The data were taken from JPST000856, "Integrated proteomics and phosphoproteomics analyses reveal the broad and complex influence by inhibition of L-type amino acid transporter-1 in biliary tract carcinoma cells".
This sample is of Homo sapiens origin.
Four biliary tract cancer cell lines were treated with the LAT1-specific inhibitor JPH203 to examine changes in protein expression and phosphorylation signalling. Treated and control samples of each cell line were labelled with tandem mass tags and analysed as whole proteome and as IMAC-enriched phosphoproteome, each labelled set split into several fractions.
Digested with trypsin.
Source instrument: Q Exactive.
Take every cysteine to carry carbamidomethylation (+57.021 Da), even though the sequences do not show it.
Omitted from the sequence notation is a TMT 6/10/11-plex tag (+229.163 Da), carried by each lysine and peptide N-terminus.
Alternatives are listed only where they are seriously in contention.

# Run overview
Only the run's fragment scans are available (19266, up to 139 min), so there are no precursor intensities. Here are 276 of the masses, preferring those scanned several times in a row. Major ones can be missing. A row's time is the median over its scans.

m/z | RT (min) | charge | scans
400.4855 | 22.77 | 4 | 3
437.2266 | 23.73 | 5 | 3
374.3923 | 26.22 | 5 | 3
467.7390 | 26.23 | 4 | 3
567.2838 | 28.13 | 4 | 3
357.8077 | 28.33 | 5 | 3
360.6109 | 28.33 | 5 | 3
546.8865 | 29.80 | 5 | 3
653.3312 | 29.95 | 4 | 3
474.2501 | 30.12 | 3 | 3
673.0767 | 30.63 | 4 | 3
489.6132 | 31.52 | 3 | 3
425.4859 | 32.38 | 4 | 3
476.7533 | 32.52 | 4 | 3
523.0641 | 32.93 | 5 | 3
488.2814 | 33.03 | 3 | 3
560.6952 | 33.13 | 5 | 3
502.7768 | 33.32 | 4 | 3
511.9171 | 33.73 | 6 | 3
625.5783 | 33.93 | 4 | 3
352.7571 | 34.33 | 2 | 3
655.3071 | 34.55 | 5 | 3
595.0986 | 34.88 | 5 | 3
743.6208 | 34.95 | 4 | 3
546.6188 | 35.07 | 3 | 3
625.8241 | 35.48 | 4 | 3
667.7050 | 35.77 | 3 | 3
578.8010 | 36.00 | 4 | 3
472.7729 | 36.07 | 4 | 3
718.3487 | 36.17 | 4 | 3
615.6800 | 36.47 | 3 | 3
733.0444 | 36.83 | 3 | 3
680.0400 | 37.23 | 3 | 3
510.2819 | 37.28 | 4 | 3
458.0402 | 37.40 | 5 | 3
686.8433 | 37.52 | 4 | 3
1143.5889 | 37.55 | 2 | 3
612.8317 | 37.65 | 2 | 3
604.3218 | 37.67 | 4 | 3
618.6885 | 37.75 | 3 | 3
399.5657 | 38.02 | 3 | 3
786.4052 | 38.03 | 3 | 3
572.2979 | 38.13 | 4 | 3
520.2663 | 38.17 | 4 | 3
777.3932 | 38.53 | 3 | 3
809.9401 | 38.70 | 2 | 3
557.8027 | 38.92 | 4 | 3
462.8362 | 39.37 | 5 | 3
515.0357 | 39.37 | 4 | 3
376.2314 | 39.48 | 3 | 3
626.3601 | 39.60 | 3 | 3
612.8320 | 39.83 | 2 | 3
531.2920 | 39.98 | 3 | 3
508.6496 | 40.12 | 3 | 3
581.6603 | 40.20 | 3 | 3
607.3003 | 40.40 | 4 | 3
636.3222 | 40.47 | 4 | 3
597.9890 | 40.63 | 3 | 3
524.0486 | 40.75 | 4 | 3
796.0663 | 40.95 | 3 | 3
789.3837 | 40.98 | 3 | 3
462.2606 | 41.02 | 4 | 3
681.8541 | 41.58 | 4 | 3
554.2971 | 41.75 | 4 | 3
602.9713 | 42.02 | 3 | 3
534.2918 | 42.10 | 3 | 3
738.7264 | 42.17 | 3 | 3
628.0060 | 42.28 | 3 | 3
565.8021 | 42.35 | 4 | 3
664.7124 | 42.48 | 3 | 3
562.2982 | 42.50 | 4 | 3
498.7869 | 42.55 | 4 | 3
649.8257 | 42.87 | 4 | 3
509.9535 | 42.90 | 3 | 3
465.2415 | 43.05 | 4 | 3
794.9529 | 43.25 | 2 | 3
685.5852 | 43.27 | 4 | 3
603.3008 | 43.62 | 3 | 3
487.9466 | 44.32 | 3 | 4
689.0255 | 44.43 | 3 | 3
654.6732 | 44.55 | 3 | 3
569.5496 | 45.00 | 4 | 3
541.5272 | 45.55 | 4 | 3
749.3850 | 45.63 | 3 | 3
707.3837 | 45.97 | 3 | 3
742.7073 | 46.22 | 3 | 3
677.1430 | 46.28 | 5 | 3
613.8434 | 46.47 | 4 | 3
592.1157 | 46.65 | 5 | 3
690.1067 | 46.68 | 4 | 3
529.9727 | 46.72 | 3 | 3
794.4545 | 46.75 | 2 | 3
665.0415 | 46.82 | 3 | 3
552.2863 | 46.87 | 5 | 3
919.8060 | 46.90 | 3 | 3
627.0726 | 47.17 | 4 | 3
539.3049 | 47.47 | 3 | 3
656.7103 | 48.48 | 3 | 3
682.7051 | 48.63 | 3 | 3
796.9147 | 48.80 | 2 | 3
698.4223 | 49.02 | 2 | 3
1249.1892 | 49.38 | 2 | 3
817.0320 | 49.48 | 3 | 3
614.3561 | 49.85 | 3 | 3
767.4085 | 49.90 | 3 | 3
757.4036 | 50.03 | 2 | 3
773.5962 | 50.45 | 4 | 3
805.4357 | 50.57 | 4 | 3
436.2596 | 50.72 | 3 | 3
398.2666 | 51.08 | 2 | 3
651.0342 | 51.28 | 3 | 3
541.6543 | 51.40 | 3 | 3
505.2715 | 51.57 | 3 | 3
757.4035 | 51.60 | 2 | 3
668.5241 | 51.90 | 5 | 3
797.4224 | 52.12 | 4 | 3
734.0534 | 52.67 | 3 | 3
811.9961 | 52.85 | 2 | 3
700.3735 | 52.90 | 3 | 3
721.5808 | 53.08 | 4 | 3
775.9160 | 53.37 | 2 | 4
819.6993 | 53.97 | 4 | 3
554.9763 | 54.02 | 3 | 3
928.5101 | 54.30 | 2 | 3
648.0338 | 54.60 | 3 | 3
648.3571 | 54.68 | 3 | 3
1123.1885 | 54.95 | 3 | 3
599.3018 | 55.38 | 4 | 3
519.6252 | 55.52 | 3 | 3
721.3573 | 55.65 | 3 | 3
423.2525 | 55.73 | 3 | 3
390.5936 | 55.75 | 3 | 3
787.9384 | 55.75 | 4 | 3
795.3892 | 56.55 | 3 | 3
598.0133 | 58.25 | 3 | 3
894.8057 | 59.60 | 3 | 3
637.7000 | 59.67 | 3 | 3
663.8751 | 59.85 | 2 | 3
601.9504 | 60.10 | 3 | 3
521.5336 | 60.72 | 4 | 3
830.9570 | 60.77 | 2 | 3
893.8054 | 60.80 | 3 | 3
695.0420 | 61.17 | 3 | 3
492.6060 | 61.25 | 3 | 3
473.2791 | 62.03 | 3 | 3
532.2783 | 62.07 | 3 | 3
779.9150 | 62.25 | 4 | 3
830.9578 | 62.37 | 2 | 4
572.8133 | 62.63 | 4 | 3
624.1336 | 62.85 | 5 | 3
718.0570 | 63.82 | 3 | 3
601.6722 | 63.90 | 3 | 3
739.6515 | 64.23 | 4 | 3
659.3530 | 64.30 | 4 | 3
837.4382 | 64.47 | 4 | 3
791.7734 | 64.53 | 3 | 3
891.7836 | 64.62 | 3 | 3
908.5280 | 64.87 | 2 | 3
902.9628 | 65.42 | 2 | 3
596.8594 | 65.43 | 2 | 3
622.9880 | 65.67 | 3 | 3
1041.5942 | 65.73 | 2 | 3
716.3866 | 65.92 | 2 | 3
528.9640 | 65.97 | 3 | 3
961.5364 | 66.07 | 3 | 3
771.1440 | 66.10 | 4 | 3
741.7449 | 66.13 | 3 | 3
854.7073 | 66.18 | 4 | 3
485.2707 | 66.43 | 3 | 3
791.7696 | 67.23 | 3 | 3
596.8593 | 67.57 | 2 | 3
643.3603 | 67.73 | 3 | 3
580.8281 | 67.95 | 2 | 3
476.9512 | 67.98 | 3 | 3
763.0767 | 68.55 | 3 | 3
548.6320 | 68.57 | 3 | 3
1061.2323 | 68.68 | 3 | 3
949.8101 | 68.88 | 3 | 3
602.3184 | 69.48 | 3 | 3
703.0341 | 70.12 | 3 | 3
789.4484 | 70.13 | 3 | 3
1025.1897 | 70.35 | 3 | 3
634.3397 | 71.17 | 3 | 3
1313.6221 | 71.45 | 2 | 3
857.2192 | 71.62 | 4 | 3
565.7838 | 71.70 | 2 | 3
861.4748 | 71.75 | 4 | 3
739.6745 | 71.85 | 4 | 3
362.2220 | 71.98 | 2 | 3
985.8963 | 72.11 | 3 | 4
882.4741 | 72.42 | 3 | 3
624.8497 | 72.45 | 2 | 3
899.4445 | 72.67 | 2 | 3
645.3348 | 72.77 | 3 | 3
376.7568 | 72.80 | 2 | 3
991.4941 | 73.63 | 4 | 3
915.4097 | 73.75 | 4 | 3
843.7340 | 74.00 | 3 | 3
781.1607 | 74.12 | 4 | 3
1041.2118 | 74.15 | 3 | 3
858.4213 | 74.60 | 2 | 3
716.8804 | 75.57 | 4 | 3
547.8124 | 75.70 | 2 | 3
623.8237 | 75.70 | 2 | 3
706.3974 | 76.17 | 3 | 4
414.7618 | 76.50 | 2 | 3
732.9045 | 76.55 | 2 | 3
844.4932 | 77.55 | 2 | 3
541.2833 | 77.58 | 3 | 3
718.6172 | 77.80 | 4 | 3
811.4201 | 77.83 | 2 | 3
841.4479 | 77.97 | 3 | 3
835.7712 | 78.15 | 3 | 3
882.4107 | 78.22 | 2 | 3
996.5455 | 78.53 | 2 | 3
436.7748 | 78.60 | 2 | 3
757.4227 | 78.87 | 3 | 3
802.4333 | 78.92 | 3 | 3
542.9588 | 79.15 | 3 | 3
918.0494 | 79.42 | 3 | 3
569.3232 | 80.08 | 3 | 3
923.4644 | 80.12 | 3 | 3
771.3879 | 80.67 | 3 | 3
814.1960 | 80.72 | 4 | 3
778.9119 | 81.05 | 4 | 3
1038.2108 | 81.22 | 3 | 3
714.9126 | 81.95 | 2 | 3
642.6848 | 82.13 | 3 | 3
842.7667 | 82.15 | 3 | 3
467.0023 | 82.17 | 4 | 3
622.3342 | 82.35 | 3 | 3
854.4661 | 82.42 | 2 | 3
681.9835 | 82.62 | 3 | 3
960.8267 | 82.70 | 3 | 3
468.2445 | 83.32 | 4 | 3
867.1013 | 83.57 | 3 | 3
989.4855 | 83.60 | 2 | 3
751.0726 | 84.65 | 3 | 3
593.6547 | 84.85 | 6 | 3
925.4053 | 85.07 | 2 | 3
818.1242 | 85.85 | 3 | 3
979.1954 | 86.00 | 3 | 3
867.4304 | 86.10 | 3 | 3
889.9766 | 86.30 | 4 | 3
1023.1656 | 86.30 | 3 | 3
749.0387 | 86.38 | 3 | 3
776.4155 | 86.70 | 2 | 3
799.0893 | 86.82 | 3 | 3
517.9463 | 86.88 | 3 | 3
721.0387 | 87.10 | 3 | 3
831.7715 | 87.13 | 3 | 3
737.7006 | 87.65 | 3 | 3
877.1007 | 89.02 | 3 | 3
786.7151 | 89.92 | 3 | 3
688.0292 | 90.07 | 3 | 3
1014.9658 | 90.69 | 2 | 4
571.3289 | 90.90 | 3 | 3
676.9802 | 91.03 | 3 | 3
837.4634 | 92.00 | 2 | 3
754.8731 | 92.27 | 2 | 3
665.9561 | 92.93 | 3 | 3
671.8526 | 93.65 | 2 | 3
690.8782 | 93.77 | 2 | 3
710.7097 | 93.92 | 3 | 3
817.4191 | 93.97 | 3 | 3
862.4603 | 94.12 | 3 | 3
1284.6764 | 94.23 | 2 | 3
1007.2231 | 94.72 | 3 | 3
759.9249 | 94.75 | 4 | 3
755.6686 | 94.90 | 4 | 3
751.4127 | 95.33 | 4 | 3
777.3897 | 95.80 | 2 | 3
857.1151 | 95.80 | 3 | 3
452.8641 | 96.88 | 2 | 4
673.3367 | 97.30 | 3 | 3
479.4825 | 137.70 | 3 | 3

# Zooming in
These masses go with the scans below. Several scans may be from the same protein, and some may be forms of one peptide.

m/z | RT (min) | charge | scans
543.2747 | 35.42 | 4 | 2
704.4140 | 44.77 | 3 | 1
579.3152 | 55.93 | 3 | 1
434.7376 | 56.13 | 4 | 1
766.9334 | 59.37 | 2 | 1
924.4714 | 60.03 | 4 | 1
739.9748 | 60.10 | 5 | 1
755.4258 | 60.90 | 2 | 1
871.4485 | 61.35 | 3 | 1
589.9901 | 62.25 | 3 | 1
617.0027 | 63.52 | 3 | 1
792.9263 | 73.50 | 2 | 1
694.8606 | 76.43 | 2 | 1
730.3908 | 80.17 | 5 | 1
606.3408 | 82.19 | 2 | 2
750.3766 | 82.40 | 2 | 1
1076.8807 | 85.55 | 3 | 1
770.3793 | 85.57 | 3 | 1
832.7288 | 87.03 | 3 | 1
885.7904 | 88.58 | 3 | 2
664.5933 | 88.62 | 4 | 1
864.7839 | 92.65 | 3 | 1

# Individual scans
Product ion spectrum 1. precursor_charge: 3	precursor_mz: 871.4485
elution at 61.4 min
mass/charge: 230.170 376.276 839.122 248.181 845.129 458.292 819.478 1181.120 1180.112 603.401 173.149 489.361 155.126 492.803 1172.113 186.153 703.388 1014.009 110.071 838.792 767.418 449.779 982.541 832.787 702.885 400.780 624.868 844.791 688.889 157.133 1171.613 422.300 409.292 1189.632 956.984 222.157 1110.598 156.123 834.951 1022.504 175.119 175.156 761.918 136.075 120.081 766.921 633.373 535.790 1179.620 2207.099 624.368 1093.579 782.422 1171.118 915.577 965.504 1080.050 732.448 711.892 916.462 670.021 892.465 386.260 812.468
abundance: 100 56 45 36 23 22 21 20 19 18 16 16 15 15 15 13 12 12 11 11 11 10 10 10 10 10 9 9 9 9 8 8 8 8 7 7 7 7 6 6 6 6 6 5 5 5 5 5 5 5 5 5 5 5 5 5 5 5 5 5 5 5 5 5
Assignments: immonium F 120.081 | immonium Y 136.075 | intact tag 230.170 | y1 376.276 | b3^2 400.780 | b4-NH3^2 449.779 | b4^2 458.292 | y2 489.361 | b5-H3PO4^2 492.803 | y3 603.401 | b9-H3PO4^2 702.885 | b9-H3PO4^2+i 703.388 | y4 732.448 | b10-H3PO4^2 766.921 | y5 819.478 | prec-H3PO4^3 838.792 | b4 915.577 | y6 982.541 | y7-NH3 1093.579 | y7 1110.598
Ranked matches:
1) GKRDS(ph)GSFEQYSENIK, probability 95%
Source protein: Abnormal spindle-like microcephaly-associated protein (ASPM, Q8IZT6)

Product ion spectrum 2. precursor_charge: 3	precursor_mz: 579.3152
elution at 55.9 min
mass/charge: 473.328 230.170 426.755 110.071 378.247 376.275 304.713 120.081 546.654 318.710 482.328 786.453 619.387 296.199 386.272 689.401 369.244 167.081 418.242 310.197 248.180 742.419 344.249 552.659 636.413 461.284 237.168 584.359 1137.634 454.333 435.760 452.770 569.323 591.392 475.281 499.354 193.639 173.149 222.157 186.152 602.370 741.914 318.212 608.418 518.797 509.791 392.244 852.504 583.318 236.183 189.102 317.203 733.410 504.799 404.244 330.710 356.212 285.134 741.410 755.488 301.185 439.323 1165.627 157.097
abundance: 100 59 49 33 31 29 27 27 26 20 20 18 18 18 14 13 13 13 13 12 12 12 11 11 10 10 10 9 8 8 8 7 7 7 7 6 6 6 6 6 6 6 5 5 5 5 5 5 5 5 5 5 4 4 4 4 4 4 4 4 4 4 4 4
Assignments: immonium H 110.071 | immonium F 120.081 | b1^2 193.639 | intact tag 230.170 | y2^2 237.168 | internal HF 285.134 | b3-NH3^2 310.197 | b3^2 318.710 | y1 376.275 | b1 386.272 | b4^2 392.244 | b5-H3PO4^2 426.755 | y2 473.328 | b6-H3PO4^2 475.281 | b2-NH3 482.328 | b2 499.354 | b7-H3PO4^2 518.797 | prec-H3PO4^3 546.654 | b8-H3PO4^2 583.318 | y3-H2O 584.359 | y3 602.370 | a3 608.418 | b3-NH3 619.387 | b3 636.413 | y4 689.401 | y5 786.453 | b5-H3PO4 852.504 | b8-H3PO4 1165.627
Ranked matches:
1) RIHFS(ph)PSEPK, probability 99%
Source protein: Abnormal spindle-like microcephaly-associated protein (ASPM, Q8IZT6)

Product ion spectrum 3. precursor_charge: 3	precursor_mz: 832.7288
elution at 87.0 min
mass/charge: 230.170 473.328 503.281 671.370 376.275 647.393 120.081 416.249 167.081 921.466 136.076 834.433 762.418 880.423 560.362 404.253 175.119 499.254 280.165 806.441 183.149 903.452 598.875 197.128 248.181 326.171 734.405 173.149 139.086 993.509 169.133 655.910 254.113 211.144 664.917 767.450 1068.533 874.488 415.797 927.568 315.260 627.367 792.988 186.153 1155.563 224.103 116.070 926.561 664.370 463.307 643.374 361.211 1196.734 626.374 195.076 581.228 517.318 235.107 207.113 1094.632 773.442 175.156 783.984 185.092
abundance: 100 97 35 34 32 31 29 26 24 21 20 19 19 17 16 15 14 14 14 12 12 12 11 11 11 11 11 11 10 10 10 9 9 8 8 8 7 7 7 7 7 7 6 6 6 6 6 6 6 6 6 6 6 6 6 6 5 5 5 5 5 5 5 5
Assignments: immonium F 120.081 | immonium Y 136.076 | internal SP-H2O 167.081 | internal PL-CO 183.149 | internal SP 185.092 | internal AY-CO 207.113 | internal PL 211.144 | intact tag 230.170 | internal AY 235.107 | internal PLD 326.171 | y1 376.275 | b1 416.249 | y2 473.328 | b2 503.281 | y3 560.362 | a4 643.374 | y4 647.393 | b4 671.370 | y5 762.418 | a5 806.441 | b5 834.433 | b6-H2O 903.452 | b6 921.466 | b7 1068.533 | b8 1155.563
Ranked matches:
1) WSPAYSFSSDS(ph)PLDSSPK, probability 80%
2) WSPAYSFSS(ph)DSPLDSSPK, probability 15%
Source protein: Diacylglycerol lipase-beta (DAGLB, Q8NCG7)

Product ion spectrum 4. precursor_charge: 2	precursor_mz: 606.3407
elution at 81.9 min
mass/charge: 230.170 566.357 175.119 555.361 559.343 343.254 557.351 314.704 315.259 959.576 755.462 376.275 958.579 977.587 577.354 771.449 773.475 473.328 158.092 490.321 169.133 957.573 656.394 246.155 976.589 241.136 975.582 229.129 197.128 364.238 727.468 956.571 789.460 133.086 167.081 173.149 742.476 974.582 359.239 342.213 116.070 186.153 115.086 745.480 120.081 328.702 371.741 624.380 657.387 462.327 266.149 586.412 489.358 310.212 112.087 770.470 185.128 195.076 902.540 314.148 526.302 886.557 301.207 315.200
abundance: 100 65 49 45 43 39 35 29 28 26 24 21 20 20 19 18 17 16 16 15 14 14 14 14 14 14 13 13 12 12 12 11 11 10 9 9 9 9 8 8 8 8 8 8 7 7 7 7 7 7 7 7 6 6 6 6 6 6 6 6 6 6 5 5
Assignments: immonium R-NH3 112.087 | immonium F 120.081 | y1-NH3 158.092 | y1 175.119 | y2-NH3 229.129 | intact tag 230.170 | y2 246.155 | internal PVI 310.212 | a1 315.259 | y3-NH3 342.213 | b1 343.254 | y3 359.239 | a2 462.327 | b2 490.321 | y5 555.361 | prec-H3PO4^2 557.351 | b3-H3PO4 559.343 | y6-H3PO4 624.380 | b4-H3PO4 656.394 | b5-H3PO4 755.462 | y7-H3PO4 771.449
Ranked matches:
1) LFS(ph)PVIAR, probability 99%
Source protein: DENN domain-containing protein 4C (DENND4C, Q5VZ89)

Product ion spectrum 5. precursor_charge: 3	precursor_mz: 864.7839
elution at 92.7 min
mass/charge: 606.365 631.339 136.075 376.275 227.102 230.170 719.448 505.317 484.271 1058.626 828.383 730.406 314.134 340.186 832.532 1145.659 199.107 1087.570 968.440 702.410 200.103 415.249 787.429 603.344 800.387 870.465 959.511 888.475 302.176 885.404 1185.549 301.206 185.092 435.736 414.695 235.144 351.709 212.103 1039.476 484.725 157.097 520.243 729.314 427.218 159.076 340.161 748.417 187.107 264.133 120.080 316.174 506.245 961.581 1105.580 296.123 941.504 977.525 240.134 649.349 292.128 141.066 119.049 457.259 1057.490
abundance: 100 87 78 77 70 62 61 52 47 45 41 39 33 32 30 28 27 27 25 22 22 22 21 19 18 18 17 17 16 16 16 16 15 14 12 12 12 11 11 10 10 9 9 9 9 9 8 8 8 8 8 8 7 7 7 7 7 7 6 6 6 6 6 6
Assignments: immonium F 120.080 | immonium Y 136.075 | internal GT-H2O 141.066 | internal VG 157.097 | internal GT 159.076 | internal SP 185.092 | internal VS 187.107 | internal PE-CO 199.107 | internal AQ 200.103 | internal PE 227.102 | intact tag 230.170 | internal QY-CO 264.133 | internal QY 292.128 | internal SPE-H2O 296.123 | b1 301.206 | internal SPE 314.134 | internal PEL 340.186 | y1 376.275 | b2 415.249 | internal SPEL 427.218 | b3-H3PO4 484.271 | y2 505.317 | y3 606.365 | b4-H3PO4 631.339 | y4 719.448 | b4 729.314 | b5-H3PO4 730.406 | b6-H3PO4 787.429 | a5 800.387 | b5 828.383 | y5 832.532 | b6 885.404 | b7-H3PO4 888.475 | b8-H3PO4 959.511 | y6 961.581 | b7-H2O 968.440 | b8-H2O 1039.476 | b8 1057.490 | y7 1058.626 | b9-H3PO4 1087.570 | y8 1145.659 | b9 1185.549
Ranked matches:
1) ANS(ph)FVGTAQYVSPELLTEK, probability 99%
Source protein: 3-phosphoinositide-dependent protein kinase 1 (PDPK1, O15530) (or a close relative)

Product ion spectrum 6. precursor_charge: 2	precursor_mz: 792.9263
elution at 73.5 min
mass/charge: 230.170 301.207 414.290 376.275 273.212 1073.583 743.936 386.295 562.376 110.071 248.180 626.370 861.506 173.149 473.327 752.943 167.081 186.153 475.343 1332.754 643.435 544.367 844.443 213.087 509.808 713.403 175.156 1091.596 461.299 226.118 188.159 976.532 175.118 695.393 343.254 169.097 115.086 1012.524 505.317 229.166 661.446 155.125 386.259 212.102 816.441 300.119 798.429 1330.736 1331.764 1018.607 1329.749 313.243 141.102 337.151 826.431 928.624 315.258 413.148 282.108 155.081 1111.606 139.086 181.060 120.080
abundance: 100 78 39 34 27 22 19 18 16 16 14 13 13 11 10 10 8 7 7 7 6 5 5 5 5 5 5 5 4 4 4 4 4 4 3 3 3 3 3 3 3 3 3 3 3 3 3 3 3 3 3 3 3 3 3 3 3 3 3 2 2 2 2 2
Assignments: internal PD 213.087 | intact tag 230.170 | a1 273.212 | internal PDS-H2O 282.108 | internal PDS 300.119 | b1 301.207 | y1 376.275 | a2 386.295 | b2 414.290 | y2 475.343 | y3-H3PO4 544.367 | b4 626.370 | y4-H3PO4 643.435 | b5-H2O 695.393 | b5 713.403 | prec-H3PO4^2 743.936 | b6-H2O 826.431 | b6 844.443 | y6-H3PO4 861.506 | y7-H3PO4 976.532 | b8-H3PO4 1012.524 | y8-H3PO4 1073.583 | b9-H3PO4 1111.606
Ranked matches:
1) ALPDSMVS(ph)VK, probability 95%
Source protein: Next to BRCA1 gene 1 protein (NBR1, Q14596)

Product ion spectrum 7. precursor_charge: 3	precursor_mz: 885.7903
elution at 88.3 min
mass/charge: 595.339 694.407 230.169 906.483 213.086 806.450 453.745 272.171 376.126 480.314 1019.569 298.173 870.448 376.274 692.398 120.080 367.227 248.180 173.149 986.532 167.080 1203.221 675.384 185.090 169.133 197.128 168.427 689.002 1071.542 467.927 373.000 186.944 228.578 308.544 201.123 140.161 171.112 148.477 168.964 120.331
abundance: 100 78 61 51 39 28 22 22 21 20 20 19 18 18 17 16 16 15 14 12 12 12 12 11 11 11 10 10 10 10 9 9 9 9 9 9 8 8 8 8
Assignments: internal VP-CO 169.133 | internal PD-CO 185.090 | internal VP 197.128 | internal PD 213.086 | intact tag 230.169 | y2 272.171 | b3^2 298.173 | b1 367.227 | internal T(ph)PP 376.126 | b6^2 453.745 | b2 480.314 | b3 595.339 | b4 694.407 | y8-CH4SO 870.448 | b6 906.483 | b7 1019.569
Ranked matches:
1) HLDVPDIIIT(ph)PPTPTGM(ox)M(ox)LPR, probability 55%
2) HLDVPDIIITPPT(ph)PTGM(ox)M(ox)LPR, probability 20%
3) HLDVPDIIITPPTPT(ph)GM(ox)M(ox)LPR, probability 15%
Source protein: Uncharacterized protein C16orf74 (C16orf74, Q96GX8)

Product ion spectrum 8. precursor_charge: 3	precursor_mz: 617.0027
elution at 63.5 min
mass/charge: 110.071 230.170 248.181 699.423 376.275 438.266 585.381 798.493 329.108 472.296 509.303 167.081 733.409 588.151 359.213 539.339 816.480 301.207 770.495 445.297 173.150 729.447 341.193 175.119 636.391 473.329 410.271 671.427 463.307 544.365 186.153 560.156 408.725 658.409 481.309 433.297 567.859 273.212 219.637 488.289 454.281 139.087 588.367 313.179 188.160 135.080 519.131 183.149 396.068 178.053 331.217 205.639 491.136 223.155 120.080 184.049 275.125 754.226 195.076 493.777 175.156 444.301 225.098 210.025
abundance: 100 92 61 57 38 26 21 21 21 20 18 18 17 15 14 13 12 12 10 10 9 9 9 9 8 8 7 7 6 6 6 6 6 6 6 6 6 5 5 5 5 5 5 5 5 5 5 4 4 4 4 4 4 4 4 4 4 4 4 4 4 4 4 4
Assignments: immonium H 110.071 | y2-H3PO4^2 223.155 | intact tag 230.170 | a1 331.217 | b1 359.213 | y1 376.275 | a2 444.301 | y2-H3PO4 445.297 | b2-H2O 454.281 | b2 472.296 | y3-H3PO4 544.365 | b3 585.381 | y4-H3PO4 658.409 | a4 671.427 | b4 699.423 | y5-H3PO4 729.447 | a5 770.495 | b5 798.493 | y6-H3PO4 816.480
Ranked matches:
1) ELLNVHSANVS(ph)K, probability 95%
Source protein: Abnormal spindle-like microcephaly-associated protein (ASPM, Q8IZT6)

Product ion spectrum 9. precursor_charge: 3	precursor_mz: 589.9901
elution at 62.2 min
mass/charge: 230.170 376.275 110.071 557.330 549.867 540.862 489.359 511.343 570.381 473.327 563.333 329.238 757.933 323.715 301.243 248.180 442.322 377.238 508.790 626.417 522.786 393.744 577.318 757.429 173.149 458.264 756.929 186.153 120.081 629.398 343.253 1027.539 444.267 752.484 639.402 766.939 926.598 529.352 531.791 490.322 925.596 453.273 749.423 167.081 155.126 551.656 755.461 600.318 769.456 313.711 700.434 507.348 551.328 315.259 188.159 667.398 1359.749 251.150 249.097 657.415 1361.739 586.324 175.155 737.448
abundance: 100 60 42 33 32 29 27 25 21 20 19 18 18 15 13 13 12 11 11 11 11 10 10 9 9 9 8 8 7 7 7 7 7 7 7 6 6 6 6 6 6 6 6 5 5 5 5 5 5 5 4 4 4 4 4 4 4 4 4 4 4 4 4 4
Assignments: immonium H 110.071 | immonium F 120.081 | intact tag 230.170 | y3^2 313.711 | b3^2 323.715 | y1 376.275 | b1 377.238 | b5-H3PO4^2 393.744 | b6-H3PO4^2 458.264 | y2 489.359 | b2 490.322 | b7-H3PO4^2 522.786 | prec-H3PO4^3 557.330 | y3 626.417 | b3-NH3 629.398 | b4-NH3 700.434 | y4-H2O 737.448 | y4 755.461
Ranked matches:
1) FLRAS(ph)EEHLK, probability 99%
Source protein: Nucleoside diphosphate kinase B (NME2, P22392)

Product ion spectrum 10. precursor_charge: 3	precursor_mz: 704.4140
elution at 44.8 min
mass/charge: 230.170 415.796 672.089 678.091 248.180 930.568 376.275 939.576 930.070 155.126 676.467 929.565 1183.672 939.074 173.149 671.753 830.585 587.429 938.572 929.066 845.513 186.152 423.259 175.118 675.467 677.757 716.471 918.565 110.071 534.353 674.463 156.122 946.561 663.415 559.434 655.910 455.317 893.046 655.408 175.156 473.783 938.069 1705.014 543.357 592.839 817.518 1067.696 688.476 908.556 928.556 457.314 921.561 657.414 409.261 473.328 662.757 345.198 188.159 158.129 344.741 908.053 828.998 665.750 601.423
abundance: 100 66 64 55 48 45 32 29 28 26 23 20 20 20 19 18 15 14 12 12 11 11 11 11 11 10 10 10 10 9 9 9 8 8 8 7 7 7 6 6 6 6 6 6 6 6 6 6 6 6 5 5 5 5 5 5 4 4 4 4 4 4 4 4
Assignments: intact tag 230.170 | y1 376.275 | y3^2 415.796 | b3^2 423.259 | y4-H3PO4^2 457.314 | b4^2 473.783 | y6-H3PO4^2 534.353 | a1 559.434 | b1 587.429 | prec-H3PO4^3 671.753 | a2 688.476 | b2 716.471 | a3 817.518 | y3 830.585 | b3 845.513 | a4 918.565 | b4-H2O 928.556 | b4 946.561 | y6-H3PO4 1067.696 | b7-H3PO4 1183.672
Ranked matches:
1) KEETPGT(ph)PKK, probability 99%
Source protein: Translocation protein SEC62 (SEC62, Q99442)

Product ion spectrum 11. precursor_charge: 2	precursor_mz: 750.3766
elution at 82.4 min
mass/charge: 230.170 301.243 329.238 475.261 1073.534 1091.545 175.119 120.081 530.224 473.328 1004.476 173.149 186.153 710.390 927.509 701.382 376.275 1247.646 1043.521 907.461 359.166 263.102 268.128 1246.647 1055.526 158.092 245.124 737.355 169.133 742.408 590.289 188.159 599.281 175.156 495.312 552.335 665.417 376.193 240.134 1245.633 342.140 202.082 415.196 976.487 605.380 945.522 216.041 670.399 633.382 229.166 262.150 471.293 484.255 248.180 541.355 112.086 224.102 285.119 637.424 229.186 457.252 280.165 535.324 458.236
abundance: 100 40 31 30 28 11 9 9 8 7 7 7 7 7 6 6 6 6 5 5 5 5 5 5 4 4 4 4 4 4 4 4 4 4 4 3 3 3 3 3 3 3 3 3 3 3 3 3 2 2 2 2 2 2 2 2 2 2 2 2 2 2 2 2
Assignments: immonium R-NH3 112.086 | immonium F 120.081 | y1-NH3 158.092 | y1 175.119 | internal NS 202.082 | intact tag 230.170 | y2-NH3 245.124 | y2 262.150 | internal FD 263.102 | a1 301.243 | b1 329.238 | y3-NH3 359.166 | y3 376.193 | y4-H2O 457.252 | y4-NH3 458.236 | y4 475.261 | b3-H3PO4 495.312 | b4-H3PO4 552.335 | y5 590.289 | b5-H3PO4 665.417 | prec-H3PO4^2 701.382 | y6 737.355 | y8 907.461 | b7-H3PO4 927.509 | y9-H3PO4 976.487 | y10-H3PO4 1073.534
Ranked matches:
1) VPS(ph)GIFDVNSR, probability 99%
Source protein: DENN domain-containing protein 4C (DENND4C, Q5VZ89)

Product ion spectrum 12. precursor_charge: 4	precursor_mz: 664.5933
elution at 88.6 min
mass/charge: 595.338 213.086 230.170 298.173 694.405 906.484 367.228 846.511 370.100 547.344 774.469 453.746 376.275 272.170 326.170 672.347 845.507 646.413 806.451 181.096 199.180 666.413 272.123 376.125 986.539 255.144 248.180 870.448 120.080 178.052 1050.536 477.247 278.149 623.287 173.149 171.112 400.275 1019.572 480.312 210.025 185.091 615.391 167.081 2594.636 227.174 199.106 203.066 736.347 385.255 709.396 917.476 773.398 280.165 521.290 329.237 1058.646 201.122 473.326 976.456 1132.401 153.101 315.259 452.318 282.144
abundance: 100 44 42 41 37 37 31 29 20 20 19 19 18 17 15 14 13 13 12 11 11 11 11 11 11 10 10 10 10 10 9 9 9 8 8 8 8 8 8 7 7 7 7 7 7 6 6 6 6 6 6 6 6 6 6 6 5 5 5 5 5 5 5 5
Assignments: intact tag 230.170 | y2-NH3 255.144 | y2 272.170 | b3^2 298.173 | internal PDI 326.170 | b1 367.228 | internal T(ph)PP 376.125 | y3 385.255 | a2 452.318 | b6^2 453.746 | b2 480.312 | b3 595.338 | a4 666.413 | y6-CH4SO 672.347 | b4 694.405 | y6 736.347 | y7-CH4SO 773.398 | y8-CH4SO 870.448 | b6 906.484 | b7 1019.572
Ranked matches:
1) HLDVPDIIIT(ph)PPTPTGM(ox)M(ox)LPR, probability 60%
2) HLDVPDIIITPPT(ph)PTGM(ox)M(ox)LPR, probability 25%
3) HLDVPDIIITPPTPT(ph)GM(ox)M(ox)LPR, probability 10%
Source protein: Uncharacterized protein C16orf74 (C16orf74, Q96GX8)

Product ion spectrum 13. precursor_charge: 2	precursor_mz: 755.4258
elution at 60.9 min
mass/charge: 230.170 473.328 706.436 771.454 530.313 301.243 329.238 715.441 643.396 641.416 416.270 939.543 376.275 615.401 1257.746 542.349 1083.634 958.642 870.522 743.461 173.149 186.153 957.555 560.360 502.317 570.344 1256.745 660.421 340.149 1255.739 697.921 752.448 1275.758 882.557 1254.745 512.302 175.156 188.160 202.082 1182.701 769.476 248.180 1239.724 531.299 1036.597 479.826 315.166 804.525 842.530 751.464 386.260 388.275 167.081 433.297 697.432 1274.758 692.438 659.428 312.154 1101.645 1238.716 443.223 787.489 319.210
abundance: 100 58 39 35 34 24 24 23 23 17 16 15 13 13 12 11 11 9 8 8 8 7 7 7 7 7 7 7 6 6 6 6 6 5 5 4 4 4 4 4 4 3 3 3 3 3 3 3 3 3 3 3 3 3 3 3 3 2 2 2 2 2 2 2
Assignments: internal SN 202.082 | intact tag 230.170 | a1 301.243 | internal SNL 315.166 | b1 329.238 | y1 376.275 | a2 388.275 | b2 416.270 | internal SNLQ 443.223 | y2 473.328 | a3 502.317 | b3-H2O 512.302 | b3 530.313 | y3-H3PO4 542.349 | a4 615.401 | y4-H3PO4 641.416 | b4 643.396 | prec-H3PO4^2 706.436 | a5 743.461 | y5-H3PO4 769.476 | b5 771.454 | a6 842.530 | b6 870.522 | y6-H3PO4 882.557 | b7-H3PO4 939.543 | b8-H3PO4 1036.597 | y8-H3PO4 1083.634
Ranked matches:
1) VSNLQVS(ph)PK, probability 99%
Source protein: Phosphatidylinositol 4-phosphate 3-kinase C2 domain-containing subunit alpha (PIK3C2A, O00443)

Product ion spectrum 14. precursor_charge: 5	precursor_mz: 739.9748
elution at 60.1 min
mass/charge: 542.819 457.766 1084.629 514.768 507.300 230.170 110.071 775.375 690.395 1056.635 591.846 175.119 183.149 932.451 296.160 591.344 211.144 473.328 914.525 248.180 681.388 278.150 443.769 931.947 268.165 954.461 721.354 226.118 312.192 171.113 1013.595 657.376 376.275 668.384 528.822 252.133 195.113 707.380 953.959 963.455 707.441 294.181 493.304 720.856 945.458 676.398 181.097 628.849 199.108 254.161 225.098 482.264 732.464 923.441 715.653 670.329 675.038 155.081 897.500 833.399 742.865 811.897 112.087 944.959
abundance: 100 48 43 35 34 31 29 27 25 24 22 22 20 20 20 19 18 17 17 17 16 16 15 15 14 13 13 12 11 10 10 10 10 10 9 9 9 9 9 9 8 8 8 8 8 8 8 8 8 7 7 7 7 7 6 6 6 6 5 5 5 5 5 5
Assignments: immonium H 110.071 | immonium R-NH3 112.087 | internal VA 171.113 | y1 175.119 | internal PT-H2O 181.097 | internal PL-CO 183.149 | internal PP 195.113 | internal PT 199.108 | internal PL 211.144 | internal SH 225.098 | intact tag 230.170 | internal PR 254.161 | internal VAP 268.165 | internal PPT-H2O 278.150 | internal TPL-H2O 294.181 | internal PPT 296.160 | internal TPL 312.192 | b6^2 457.766 | b7^2 507.300 | y9^2 514.768 | b8^2 542.819 | b9^2 591.344 | b9^2+i 591.846 | b11-H2O^2 681.388 | b11^2 690.395 | y14-H3PO4^2 742.865 | y7 775.375 | b6-NH3 897.500 | b6 914.525 | y18-H3PO4^2 953.959 | y18-H3PO4^2+i 954.461 | b7 1013.595 | a8 1056.635 | b8 1084.629
Ranked matches:
1) LRGTQEVAPPTPLTPTSHTANTS(ph)PRPVSGMER via the M+1 peak, probability 70%
2) LRGTQEVAPPTPLTPTSHT(ph)ANTSPRPVSGMER via the M+1 peak, probability 5%
3) LRGTQEVAPPTPLTPTSHTANT(ph)SPRPVSGMER via the M+1 peak, probability 5%
Source protein: Casein kinase I isoform delta (CSNK1D, P48730), if the peptide is right

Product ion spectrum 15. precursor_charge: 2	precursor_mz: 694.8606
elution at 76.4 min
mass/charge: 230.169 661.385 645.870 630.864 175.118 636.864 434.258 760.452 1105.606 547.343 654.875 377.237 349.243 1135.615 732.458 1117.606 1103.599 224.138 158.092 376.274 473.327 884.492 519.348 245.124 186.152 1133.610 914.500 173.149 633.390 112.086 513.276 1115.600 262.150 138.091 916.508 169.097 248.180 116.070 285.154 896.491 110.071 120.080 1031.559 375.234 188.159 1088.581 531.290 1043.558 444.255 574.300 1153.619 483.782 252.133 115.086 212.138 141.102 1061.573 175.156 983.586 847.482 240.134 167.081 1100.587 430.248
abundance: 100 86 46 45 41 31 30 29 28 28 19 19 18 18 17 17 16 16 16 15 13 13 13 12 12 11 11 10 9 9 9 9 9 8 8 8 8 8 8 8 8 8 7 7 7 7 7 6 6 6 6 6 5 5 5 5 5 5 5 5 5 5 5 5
Assignments: immonium R-NH3 112.086 | immonium F 120.080 | y1-NH3 158.092 | y1 175.118 | intact tag 230.169 | y2-NH3 245.124 | y2 262.150 | internal GLN 285.154 | a1 349.243 | y3 375.234 | b1 377.237 | b2 434.258 | y4-H3PO4 444.255 | a3 519.348 | y5-H3PO4 531.290 | b3 547.343 | a4 633.390 | prec-H3PO4^2 645.870 | b4 661.385 | a5 732.458 | b5 760.452 | b6 847.482 | y9-H3PO4 914.500 | b7-H3PO4 916.508
Ranked matches:
1) FGLNVSS(ph)ISR, probability 98%
Source protein: SAP domain-containing ribonucleoprotein (SARNP, P82979)

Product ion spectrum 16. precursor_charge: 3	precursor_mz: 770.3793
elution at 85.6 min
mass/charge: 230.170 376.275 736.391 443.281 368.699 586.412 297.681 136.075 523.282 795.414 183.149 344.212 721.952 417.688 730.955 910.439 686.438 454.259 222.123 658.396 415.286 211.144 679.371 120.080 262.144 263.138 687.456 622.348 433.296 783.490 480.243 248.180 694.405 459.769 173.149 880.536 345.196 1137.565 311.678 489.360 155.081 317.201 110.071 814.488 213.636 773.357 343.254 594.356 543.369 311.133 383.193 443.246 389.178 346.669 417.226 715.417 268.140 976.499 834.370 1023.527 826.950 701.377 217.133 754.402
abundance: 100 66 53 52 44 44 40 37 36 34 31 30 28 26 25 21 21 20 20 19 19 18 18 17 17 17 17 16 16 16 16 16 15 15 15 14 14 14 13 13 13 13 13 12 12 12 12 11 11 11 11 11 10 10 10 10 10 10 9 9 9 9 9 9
Assignments: immonium H 110.071 | immonium F 120.080 | intact tag 230.170 | b3-H3PO4^2 262.144 | y2 263.138 | b3^2 311.133 | b4-H3PO4^2 311.678 | b1 317.201 | b6-H3PO4^2 368.699 | b5^2 389.178 | b7-H3PO4^2 417.226 | b6^2 417.688 | b2 454.259 | b3-H3PO4 523.282 | b4-H3PO4 622.348 | b5-H3PO4 679.371 | b6-H3PO4 736.391 | y6 795.414 | b6 834.370 | y7 910.439 | y8 1023.527 | y9 1137.565
Ranked matches:
1) SHS(ph)VGGPLQNIDFTQRPF, probability 98%
Source protein: DENN domain-containing protein 4C (DENND4C, Q5VZ89)

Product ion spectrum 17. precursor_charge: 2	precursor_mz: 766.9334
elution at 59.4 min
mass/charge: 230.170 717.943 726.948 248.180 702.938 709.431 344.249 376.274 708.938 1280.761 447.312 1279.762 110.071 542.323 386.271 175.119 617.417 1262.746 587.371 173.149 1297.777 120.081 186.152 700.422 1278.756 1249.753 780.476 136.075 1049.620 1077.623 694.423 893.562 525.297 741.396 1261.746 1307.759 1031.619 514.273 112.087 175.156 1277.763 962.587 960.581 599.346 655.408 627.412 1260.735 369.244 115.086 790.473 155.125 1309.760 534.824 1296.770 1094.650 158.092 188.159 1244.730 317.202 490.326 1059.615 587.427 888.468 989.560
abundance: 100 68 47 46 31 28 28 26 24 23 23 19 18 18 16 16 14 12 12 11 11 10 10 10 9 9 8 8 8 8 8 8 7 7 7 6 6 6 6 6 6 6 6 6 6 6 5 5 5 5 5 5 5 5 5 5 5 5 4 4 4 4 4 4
Assignments: immonium R-NH3 112.087 | immonium Y 136.075 | intact tag 230.170 | y1 376.274 | b1 386.271 | y2 447.312 | b3-H3PO4 542.323 | y4 617.417 | b4-H3PO4 655.408 | prec-H3PO4^2 717.943 | y5 780.476 | y6 893.562 | y7-H3PO4 962.587 | y8-H3PO4 1049.620 | b8-H3PO4 1059.615
Ranked matches:
1) RSS(ph)LYGIAK, probability 85%
2) RS(ph)SLYGIAK, probability 10%
Source protein: DENN domain-containing protein 4C (DENND4C, Q5VZ89)

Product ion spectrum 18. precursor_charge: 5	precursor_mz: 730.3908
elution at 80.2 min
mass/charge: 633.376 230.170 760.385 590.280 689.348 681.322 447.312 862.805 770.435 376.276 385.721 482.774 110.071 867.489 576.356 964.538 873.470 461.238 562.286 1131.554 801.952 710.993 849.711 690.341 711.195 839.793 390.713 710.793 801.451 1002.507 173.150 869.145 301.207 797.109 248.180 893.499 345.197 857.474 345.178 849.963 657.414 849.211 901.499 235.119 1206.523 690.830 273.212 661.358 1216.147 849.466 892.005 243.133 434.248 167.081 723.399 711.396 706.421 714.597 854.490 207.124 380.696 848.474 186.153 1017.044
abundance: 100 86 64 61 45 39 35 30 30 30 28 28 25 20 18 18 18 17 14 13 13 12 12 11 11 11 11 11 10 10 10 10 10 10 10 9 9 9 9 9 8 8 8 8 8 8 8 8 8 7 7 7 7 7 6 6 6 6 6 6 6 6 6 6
Assignments: immonium H 110.071 | internal PH-CO 207.124 | intact tag 230.170 | internal PH 235.119 | internal LE 243.133 | a1 273.212 | b1 301.207 | y1 376.276 | y5^2 385.721 | y6^2 434.248 | y2 447.312 | b2 461.238 | y7^2 482.774 | a3 562.286 | y3 576.356 | b3 590.280 | y4 633.376 | a4 661.358 | b4 689.348 | prec-H3PO4^5 710.793 | prec-H3PO4^5+i 710.993 | prec-H3PO4^5+2i 711.195 | prec-H3PO4^5+3i 711.396 | b5 760.385 | y5 770.435 | b10^2 801.451 | b10^2+i 801.952 | y16^3 839.793 | y6 867.489 | b6 873.470 | b12^2 901.499 | y7 964.538 | b7 1002.507 | b8 1131.554
Ranked matches:
1) ACEVALEEIKAET(ph)EKQSPPHGEAK, probability 80%
2) ACEVALEEIKAETEKQS(ph)PPHGEAK, probability 20%
Source protein: Brefeldin A-inhibited guanine nucleotide-exchange protein 1 (ARFGEF1, Q9Y6D6)

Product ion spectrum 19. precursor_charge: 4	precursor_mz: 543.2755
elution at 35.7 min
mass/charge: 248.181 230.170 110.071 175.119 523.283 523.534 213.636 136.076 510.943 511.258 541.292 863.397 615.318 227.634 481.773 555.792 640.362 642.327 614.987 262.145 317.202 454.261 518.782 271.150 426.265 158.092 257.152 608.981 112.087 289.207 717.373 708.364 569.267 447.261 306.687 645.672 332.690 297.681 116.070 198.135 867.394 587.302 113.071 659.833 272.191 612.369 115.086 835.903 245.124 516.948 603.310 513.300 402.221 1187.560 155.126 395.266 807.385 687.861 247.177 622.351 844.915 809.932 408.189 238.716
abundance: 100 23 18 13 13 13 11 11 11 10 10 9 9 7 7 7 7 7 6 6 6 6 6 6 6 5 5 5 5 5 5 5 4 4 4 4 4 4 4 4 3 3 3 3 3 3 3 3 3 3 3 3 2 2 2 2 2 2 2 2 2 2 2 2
Assignments: immonium H 110.071 | immonium R-NH3 112.087 | immonium Y 136.076 | y1-NH3 158.092 | y1 175.119 | b2^2 227.634 | intact tag 230.170 | b3-H2O^2 262.145 | b3^2 271.150 | a1 289.207 | b1 317.202 | a2 426.265 | b6^2 447.261 | b2 454.261 | b7-H3PO4^2 481.773 | a3 513.300 | b3-H2O 523.283 | b3 541.292 | a4 612.369 | b4-H2O 622.351 | b4 640.362
Ranked matches:
1) SHSVPRS(ph)PSQGSYSRAR via the M+2 peak, probability 60%
2) SHSVPRSPSQGSYS(ph)RAR via the M+2 peak, probability 5%
Source protein: Pleckstrin homology domain-containing family A member 6 (PLEKHA6, Q9Y2H5), if the peptide is right

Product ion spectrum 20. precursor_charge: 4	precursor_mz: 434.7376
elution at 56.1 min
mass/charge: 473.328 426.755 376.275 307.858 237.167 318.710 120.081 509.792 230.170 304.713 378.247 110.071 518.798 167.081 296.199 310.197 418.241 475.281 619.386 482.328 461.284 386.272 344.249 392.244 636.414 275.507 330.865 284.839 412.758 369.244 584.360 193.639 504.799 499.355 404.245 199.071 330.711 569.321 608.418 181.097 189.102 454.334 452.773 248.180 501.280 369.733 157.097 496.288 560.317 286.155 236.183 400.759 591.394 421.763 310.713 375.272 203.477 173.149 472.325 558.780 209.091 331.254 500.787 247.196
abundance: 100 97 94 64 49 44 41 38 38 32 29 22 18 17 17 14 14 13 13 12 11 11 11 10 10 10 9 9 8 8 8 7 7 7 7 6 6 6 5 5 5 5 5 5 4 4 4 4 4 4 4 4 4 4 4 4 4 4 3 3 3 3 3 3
Same neutral mass as scan 2, in a different charge state and at about the same time. Recurring here: scan 2's b1^2, b2, b3, b3^2, b4^2, y1, y2 and y2^2.
Assignments: immonium H 110.071 | immonium F 120.081 | b1^2 193.639 | intact tag 230.170 | y2^2 237.167 | b3-NH3^2 310.197 | b3^2 318.710 | y1 376.275 | b1 386.272 | b4^2 392.244 | b5-H3PO4^2 426.755 | y2 473.328 | b6-H3PO4^2 475.281 | b2-NH3 482.328 | b2 499.355 | b7-H3PO4^2 518.798 | b7-H2O^2 558.780 | y3-H2O 584.360 | a3 608.418 | b3-NH3 619.386 | b3 636.414
Ranked matches:
1) RIHFS(ph)PSEPK, probability 99%
Source protein: Abnormal spindle-like microcephaly-associated protein (ASPM, Q8IZT6)

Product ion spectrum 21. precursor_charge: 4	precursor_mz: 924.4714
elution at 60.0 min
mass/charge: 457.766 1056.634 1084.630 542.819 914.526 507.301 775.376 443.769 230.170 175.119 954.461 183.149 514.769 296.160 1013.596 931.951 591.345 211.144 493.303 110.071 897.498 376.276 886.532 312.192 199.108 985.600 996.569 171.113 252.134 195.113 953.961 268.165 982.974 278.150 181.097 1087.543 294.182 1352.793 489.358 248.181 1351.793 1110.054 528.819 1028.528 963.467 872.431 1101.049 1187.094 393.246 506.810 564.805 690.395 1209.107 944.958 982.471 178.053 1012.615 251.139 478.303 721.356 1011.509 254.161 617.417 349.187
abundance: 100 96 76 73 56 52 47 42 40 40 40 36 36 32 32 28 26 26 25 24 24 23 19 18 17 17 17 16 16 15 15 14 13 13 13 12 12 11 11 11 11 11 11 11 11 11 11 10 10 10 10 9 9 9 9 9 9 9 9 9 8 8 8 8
Assignments: immonium H 110.071 | internal VA 171.113 | y1 175.119 | internal PT-H2O 181.097 | internal PL-CO 183.149 | internal PP 195.113 | internal PT 199.108 | internal PL 211.144 | intact tag 230.170 | internal PR 254.161 | internal VAP 268.165 | internal PPT-H2O 278.150 | internal TPL-H2O 294.182 | internal PPT 296.160 | internal TPL 312.192 | b5^2 393.246 | b6^2 457.766 | b7^2 507.301 | y9^2 514.769 | b8^2 542.819 | b9^2 591.345 | b11^2 690.395 | y7 775.376 | a6 886.532 | b6-NH3 897.498 | b6 914.526 | y18-H3PO4^2 953.961 | a7 985.600 | b7-NH3 996.569 | y9-NH3 1011.509 | b7 1013.596 | y9 1028.528 | a8 1056.634 | b8 1084.630
Ranked matches:
1) LRGTQEVAPPTPLTPTSHTANTS(ph)PRPVSGMER, probability 75%
Source protein: Casein kinase I isoform delta (CSNK1D, P48730), if the peptide is right

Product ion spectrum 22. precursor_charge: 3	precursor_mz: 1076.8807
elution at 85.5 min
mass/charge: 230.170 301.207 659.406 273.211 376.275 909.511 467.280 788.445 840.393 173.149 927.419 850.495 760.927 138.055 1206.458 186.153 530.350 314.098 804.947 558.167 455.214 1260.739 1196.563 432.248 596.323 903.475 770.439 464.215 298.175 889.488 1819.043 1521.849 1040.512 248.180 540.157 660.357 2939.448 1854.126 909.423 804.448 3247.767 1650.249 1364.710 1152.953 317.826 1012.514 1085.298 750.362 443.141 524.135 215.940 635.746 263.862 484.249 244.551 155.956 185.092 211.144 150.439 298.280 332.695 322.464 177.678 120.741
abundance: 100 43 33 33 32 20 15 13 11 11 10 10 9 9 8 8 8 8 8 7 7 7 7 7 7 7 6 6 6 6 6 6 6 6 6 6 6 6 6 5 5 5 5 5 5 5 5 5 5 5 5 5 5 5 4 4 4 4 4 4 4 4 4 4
Assignments: internal SP 185.092 | internal PI 211.144 | intact tag 230.170 | a1 273.211 | internal PIS 298.175 | b1 301.207 | y1 376.275 | b3-H3PO4 467.280 | b4-H3PO4 596.323 | y3 659.406 | y8^2 760.927 | y4-H2O 770.439 | y4 788.445 | y9^2 804.448 | y9^2+i 804.947 | b6-H3PO4 840.393 | y5 903.475 | y11^2 909.511 | b7-H3PO4 927.419 | b8-H3PO4 1040.512 | y6 1260.739
Ranked matches:
1) APS(ph)EEDSLSSVPISPYKDEPWK, probability 95%
Source protein: Small ribosomal subunit protein mS40 (MRPS18B, Q9Y676)

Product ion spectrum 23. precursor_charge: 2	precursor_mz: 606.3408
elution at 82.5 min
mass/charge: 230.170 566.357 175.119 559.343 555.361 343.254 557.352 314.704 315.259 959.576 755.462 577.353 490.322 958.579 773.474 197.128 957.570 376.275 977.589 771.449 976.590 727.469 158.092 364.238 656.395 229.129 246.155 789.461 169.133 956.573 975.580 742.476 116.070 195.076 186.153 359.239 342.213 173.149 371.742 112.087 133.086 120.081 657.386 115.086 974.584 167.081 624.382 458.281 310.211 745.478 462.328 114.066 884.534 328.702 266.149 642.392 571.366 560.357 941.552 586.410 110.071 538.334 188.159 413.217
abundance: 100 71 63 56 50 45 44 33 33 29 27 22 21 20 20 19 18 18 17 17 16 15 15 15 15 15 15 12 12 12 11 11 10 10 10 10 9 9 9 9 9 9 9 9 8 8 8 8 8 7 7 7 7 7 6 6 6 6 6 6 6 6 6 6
Same precursor as scan 4. Recurring here: that scan's b1, b2, y1, y2, y3 and y5.
Assignments: immonium R-NH3 112.087 | immonium F 120.081 | y1-NH3 158.092 | internal PV-CO 169.133 | y1 175.119 | internal PV 197.128 | y2-NH3 229.129 | intact tag 230.170 | y2 246.155 | internal PVI 310.211 | a1 315.259 | y3-NH3 342.213 | b1 343.254 | y3 359.239 | a2 462.328 | b2 490.322 | y5-NH3 538.334 | y5 555.361 | prec-H3PO4^2 557.352 | b3-H3PO4 559.343 | y6-H3PO4 624.382 | b4-H3PO4 656.395 | b5-H3PO4 755.462 | y7-H3PO4 771.449
Ranked matches:
1) LFS(ph)PVIAR, probability 99%
Source protein: DENN domain-containing protein 4C (DENND4C, Q5VZ89)

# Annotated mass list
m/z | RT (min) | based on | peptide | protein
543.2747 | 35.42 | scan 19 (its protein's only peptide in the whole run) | SHSVPRS(ph)PSQGSYSRAR via the M+2 peak (uncertain) | PLEKHA6, if the peptide is right (rests on one peptide)
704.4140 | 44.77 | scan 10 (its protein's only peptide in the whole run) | KEETPGT(ph)PKK | SEC62 (rests on one peptide)
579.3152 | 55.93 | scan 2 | RIHFS(ph)PSEPK | ASPM
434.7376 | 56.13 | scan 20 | RIHFS(ph)PSEPK | ASPM
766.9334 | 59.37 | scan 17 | RSS(ph)LYGIAK (site uncertain) | DENND4C
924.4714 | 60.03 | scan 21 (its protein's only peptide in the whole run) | LRGTQEVAPPTPLTPTSHTANTS(ph)PRPVSGMER (uncertain) | CSNK1D, if the peptide is right (rests on one peptide)
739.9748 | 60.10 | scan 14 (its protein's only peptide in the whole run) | LRGTQEVAPPTPLTPTSHTANTS(ph)PRPVSGMER via the M+1 peak (uncertain) | CSNK1D, if the peptide is right (rests on one peptide)
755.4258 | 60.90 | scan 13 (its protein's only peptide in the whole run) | VSNLQVS(ph)PK | PIK3C2A (rests on one peptide)
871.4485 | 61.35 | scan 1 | GKRDS(ph)GSFEQYSENIK | ASPM
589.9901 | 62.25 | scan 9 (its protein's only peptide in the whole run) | FLRAS(ph)EEHLK | NME2 (rests on one peptide)
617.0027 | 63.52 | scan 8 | ELLNVHSANVS(ph)K | ASPM
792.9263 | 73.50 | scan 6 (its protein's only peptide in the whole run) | ALPDSMVS(ph)VK | NBR1 (rests on one peptide)
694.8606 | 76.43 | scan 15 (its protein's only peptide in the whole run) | FGLNVSS(ph)ISR | SARNP (rests on one peptide)
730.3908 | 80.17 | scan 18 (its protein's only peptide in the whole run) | ACEVALEEIKAET(ph)EKQSPPHGEAK (site uncertain) | ARFGEF1 (rests on one peptide)
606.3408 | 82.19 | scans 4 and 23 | LFS(ph)PVIAR | DENND4C
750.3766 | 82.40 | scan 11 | VPS(ph)GIFDVNSR | DENND4C
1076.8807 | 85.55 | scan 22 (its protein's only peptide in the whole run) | APS(ph)EEDSLSSVPISPYKDEPWK | MRPS18B (rests on one peptide)
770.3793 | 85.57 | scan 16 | SHS(ph)VGGPLQNIDFTQRPF | DENND4C
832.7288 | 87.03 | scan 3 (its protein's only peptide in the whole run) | WSPAYSFSSDS(ph)PLDSSPK (site uncertain) | DAGLB (rests on one peptide)
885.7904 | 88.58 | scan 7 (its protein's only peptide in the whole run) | HLDVPDIIIT(ph)PPTPTGM(ox)M(ox)LPR (site uncertain) | C16orf74 (rests on one peptide)
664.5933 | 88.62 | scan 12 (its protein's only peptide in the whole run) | HLDVPDIIIT(ph)PPTPTGM(ox)M(ox)LPR (site uncertain) | C16orf74 (rests on one peptide)
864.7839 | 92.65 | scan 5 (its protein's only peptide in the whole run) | ANS(ph)FVGTAQYVSPELLTEK | PDPK1 (or a close relative) (rests on one peptide)

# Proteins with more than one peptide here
- Scans 1, 2, 8 and 20: 3 peptides of Abnormal spindle-like microcephaly-associated protein (ASPM, Q8IZT6). These scans cover residues 257-268, 601-610 and 1099-1114 of its 3477 residues.
- Scans 4, 11, 16, 17 and 23: 4 peptides of DENN domain-containing protein 4C (DENND4C, Q5VZ89). These scans cover residues 987-997, 1182-1190, 1223-1230 and 1638-1655 of its 1909 residues.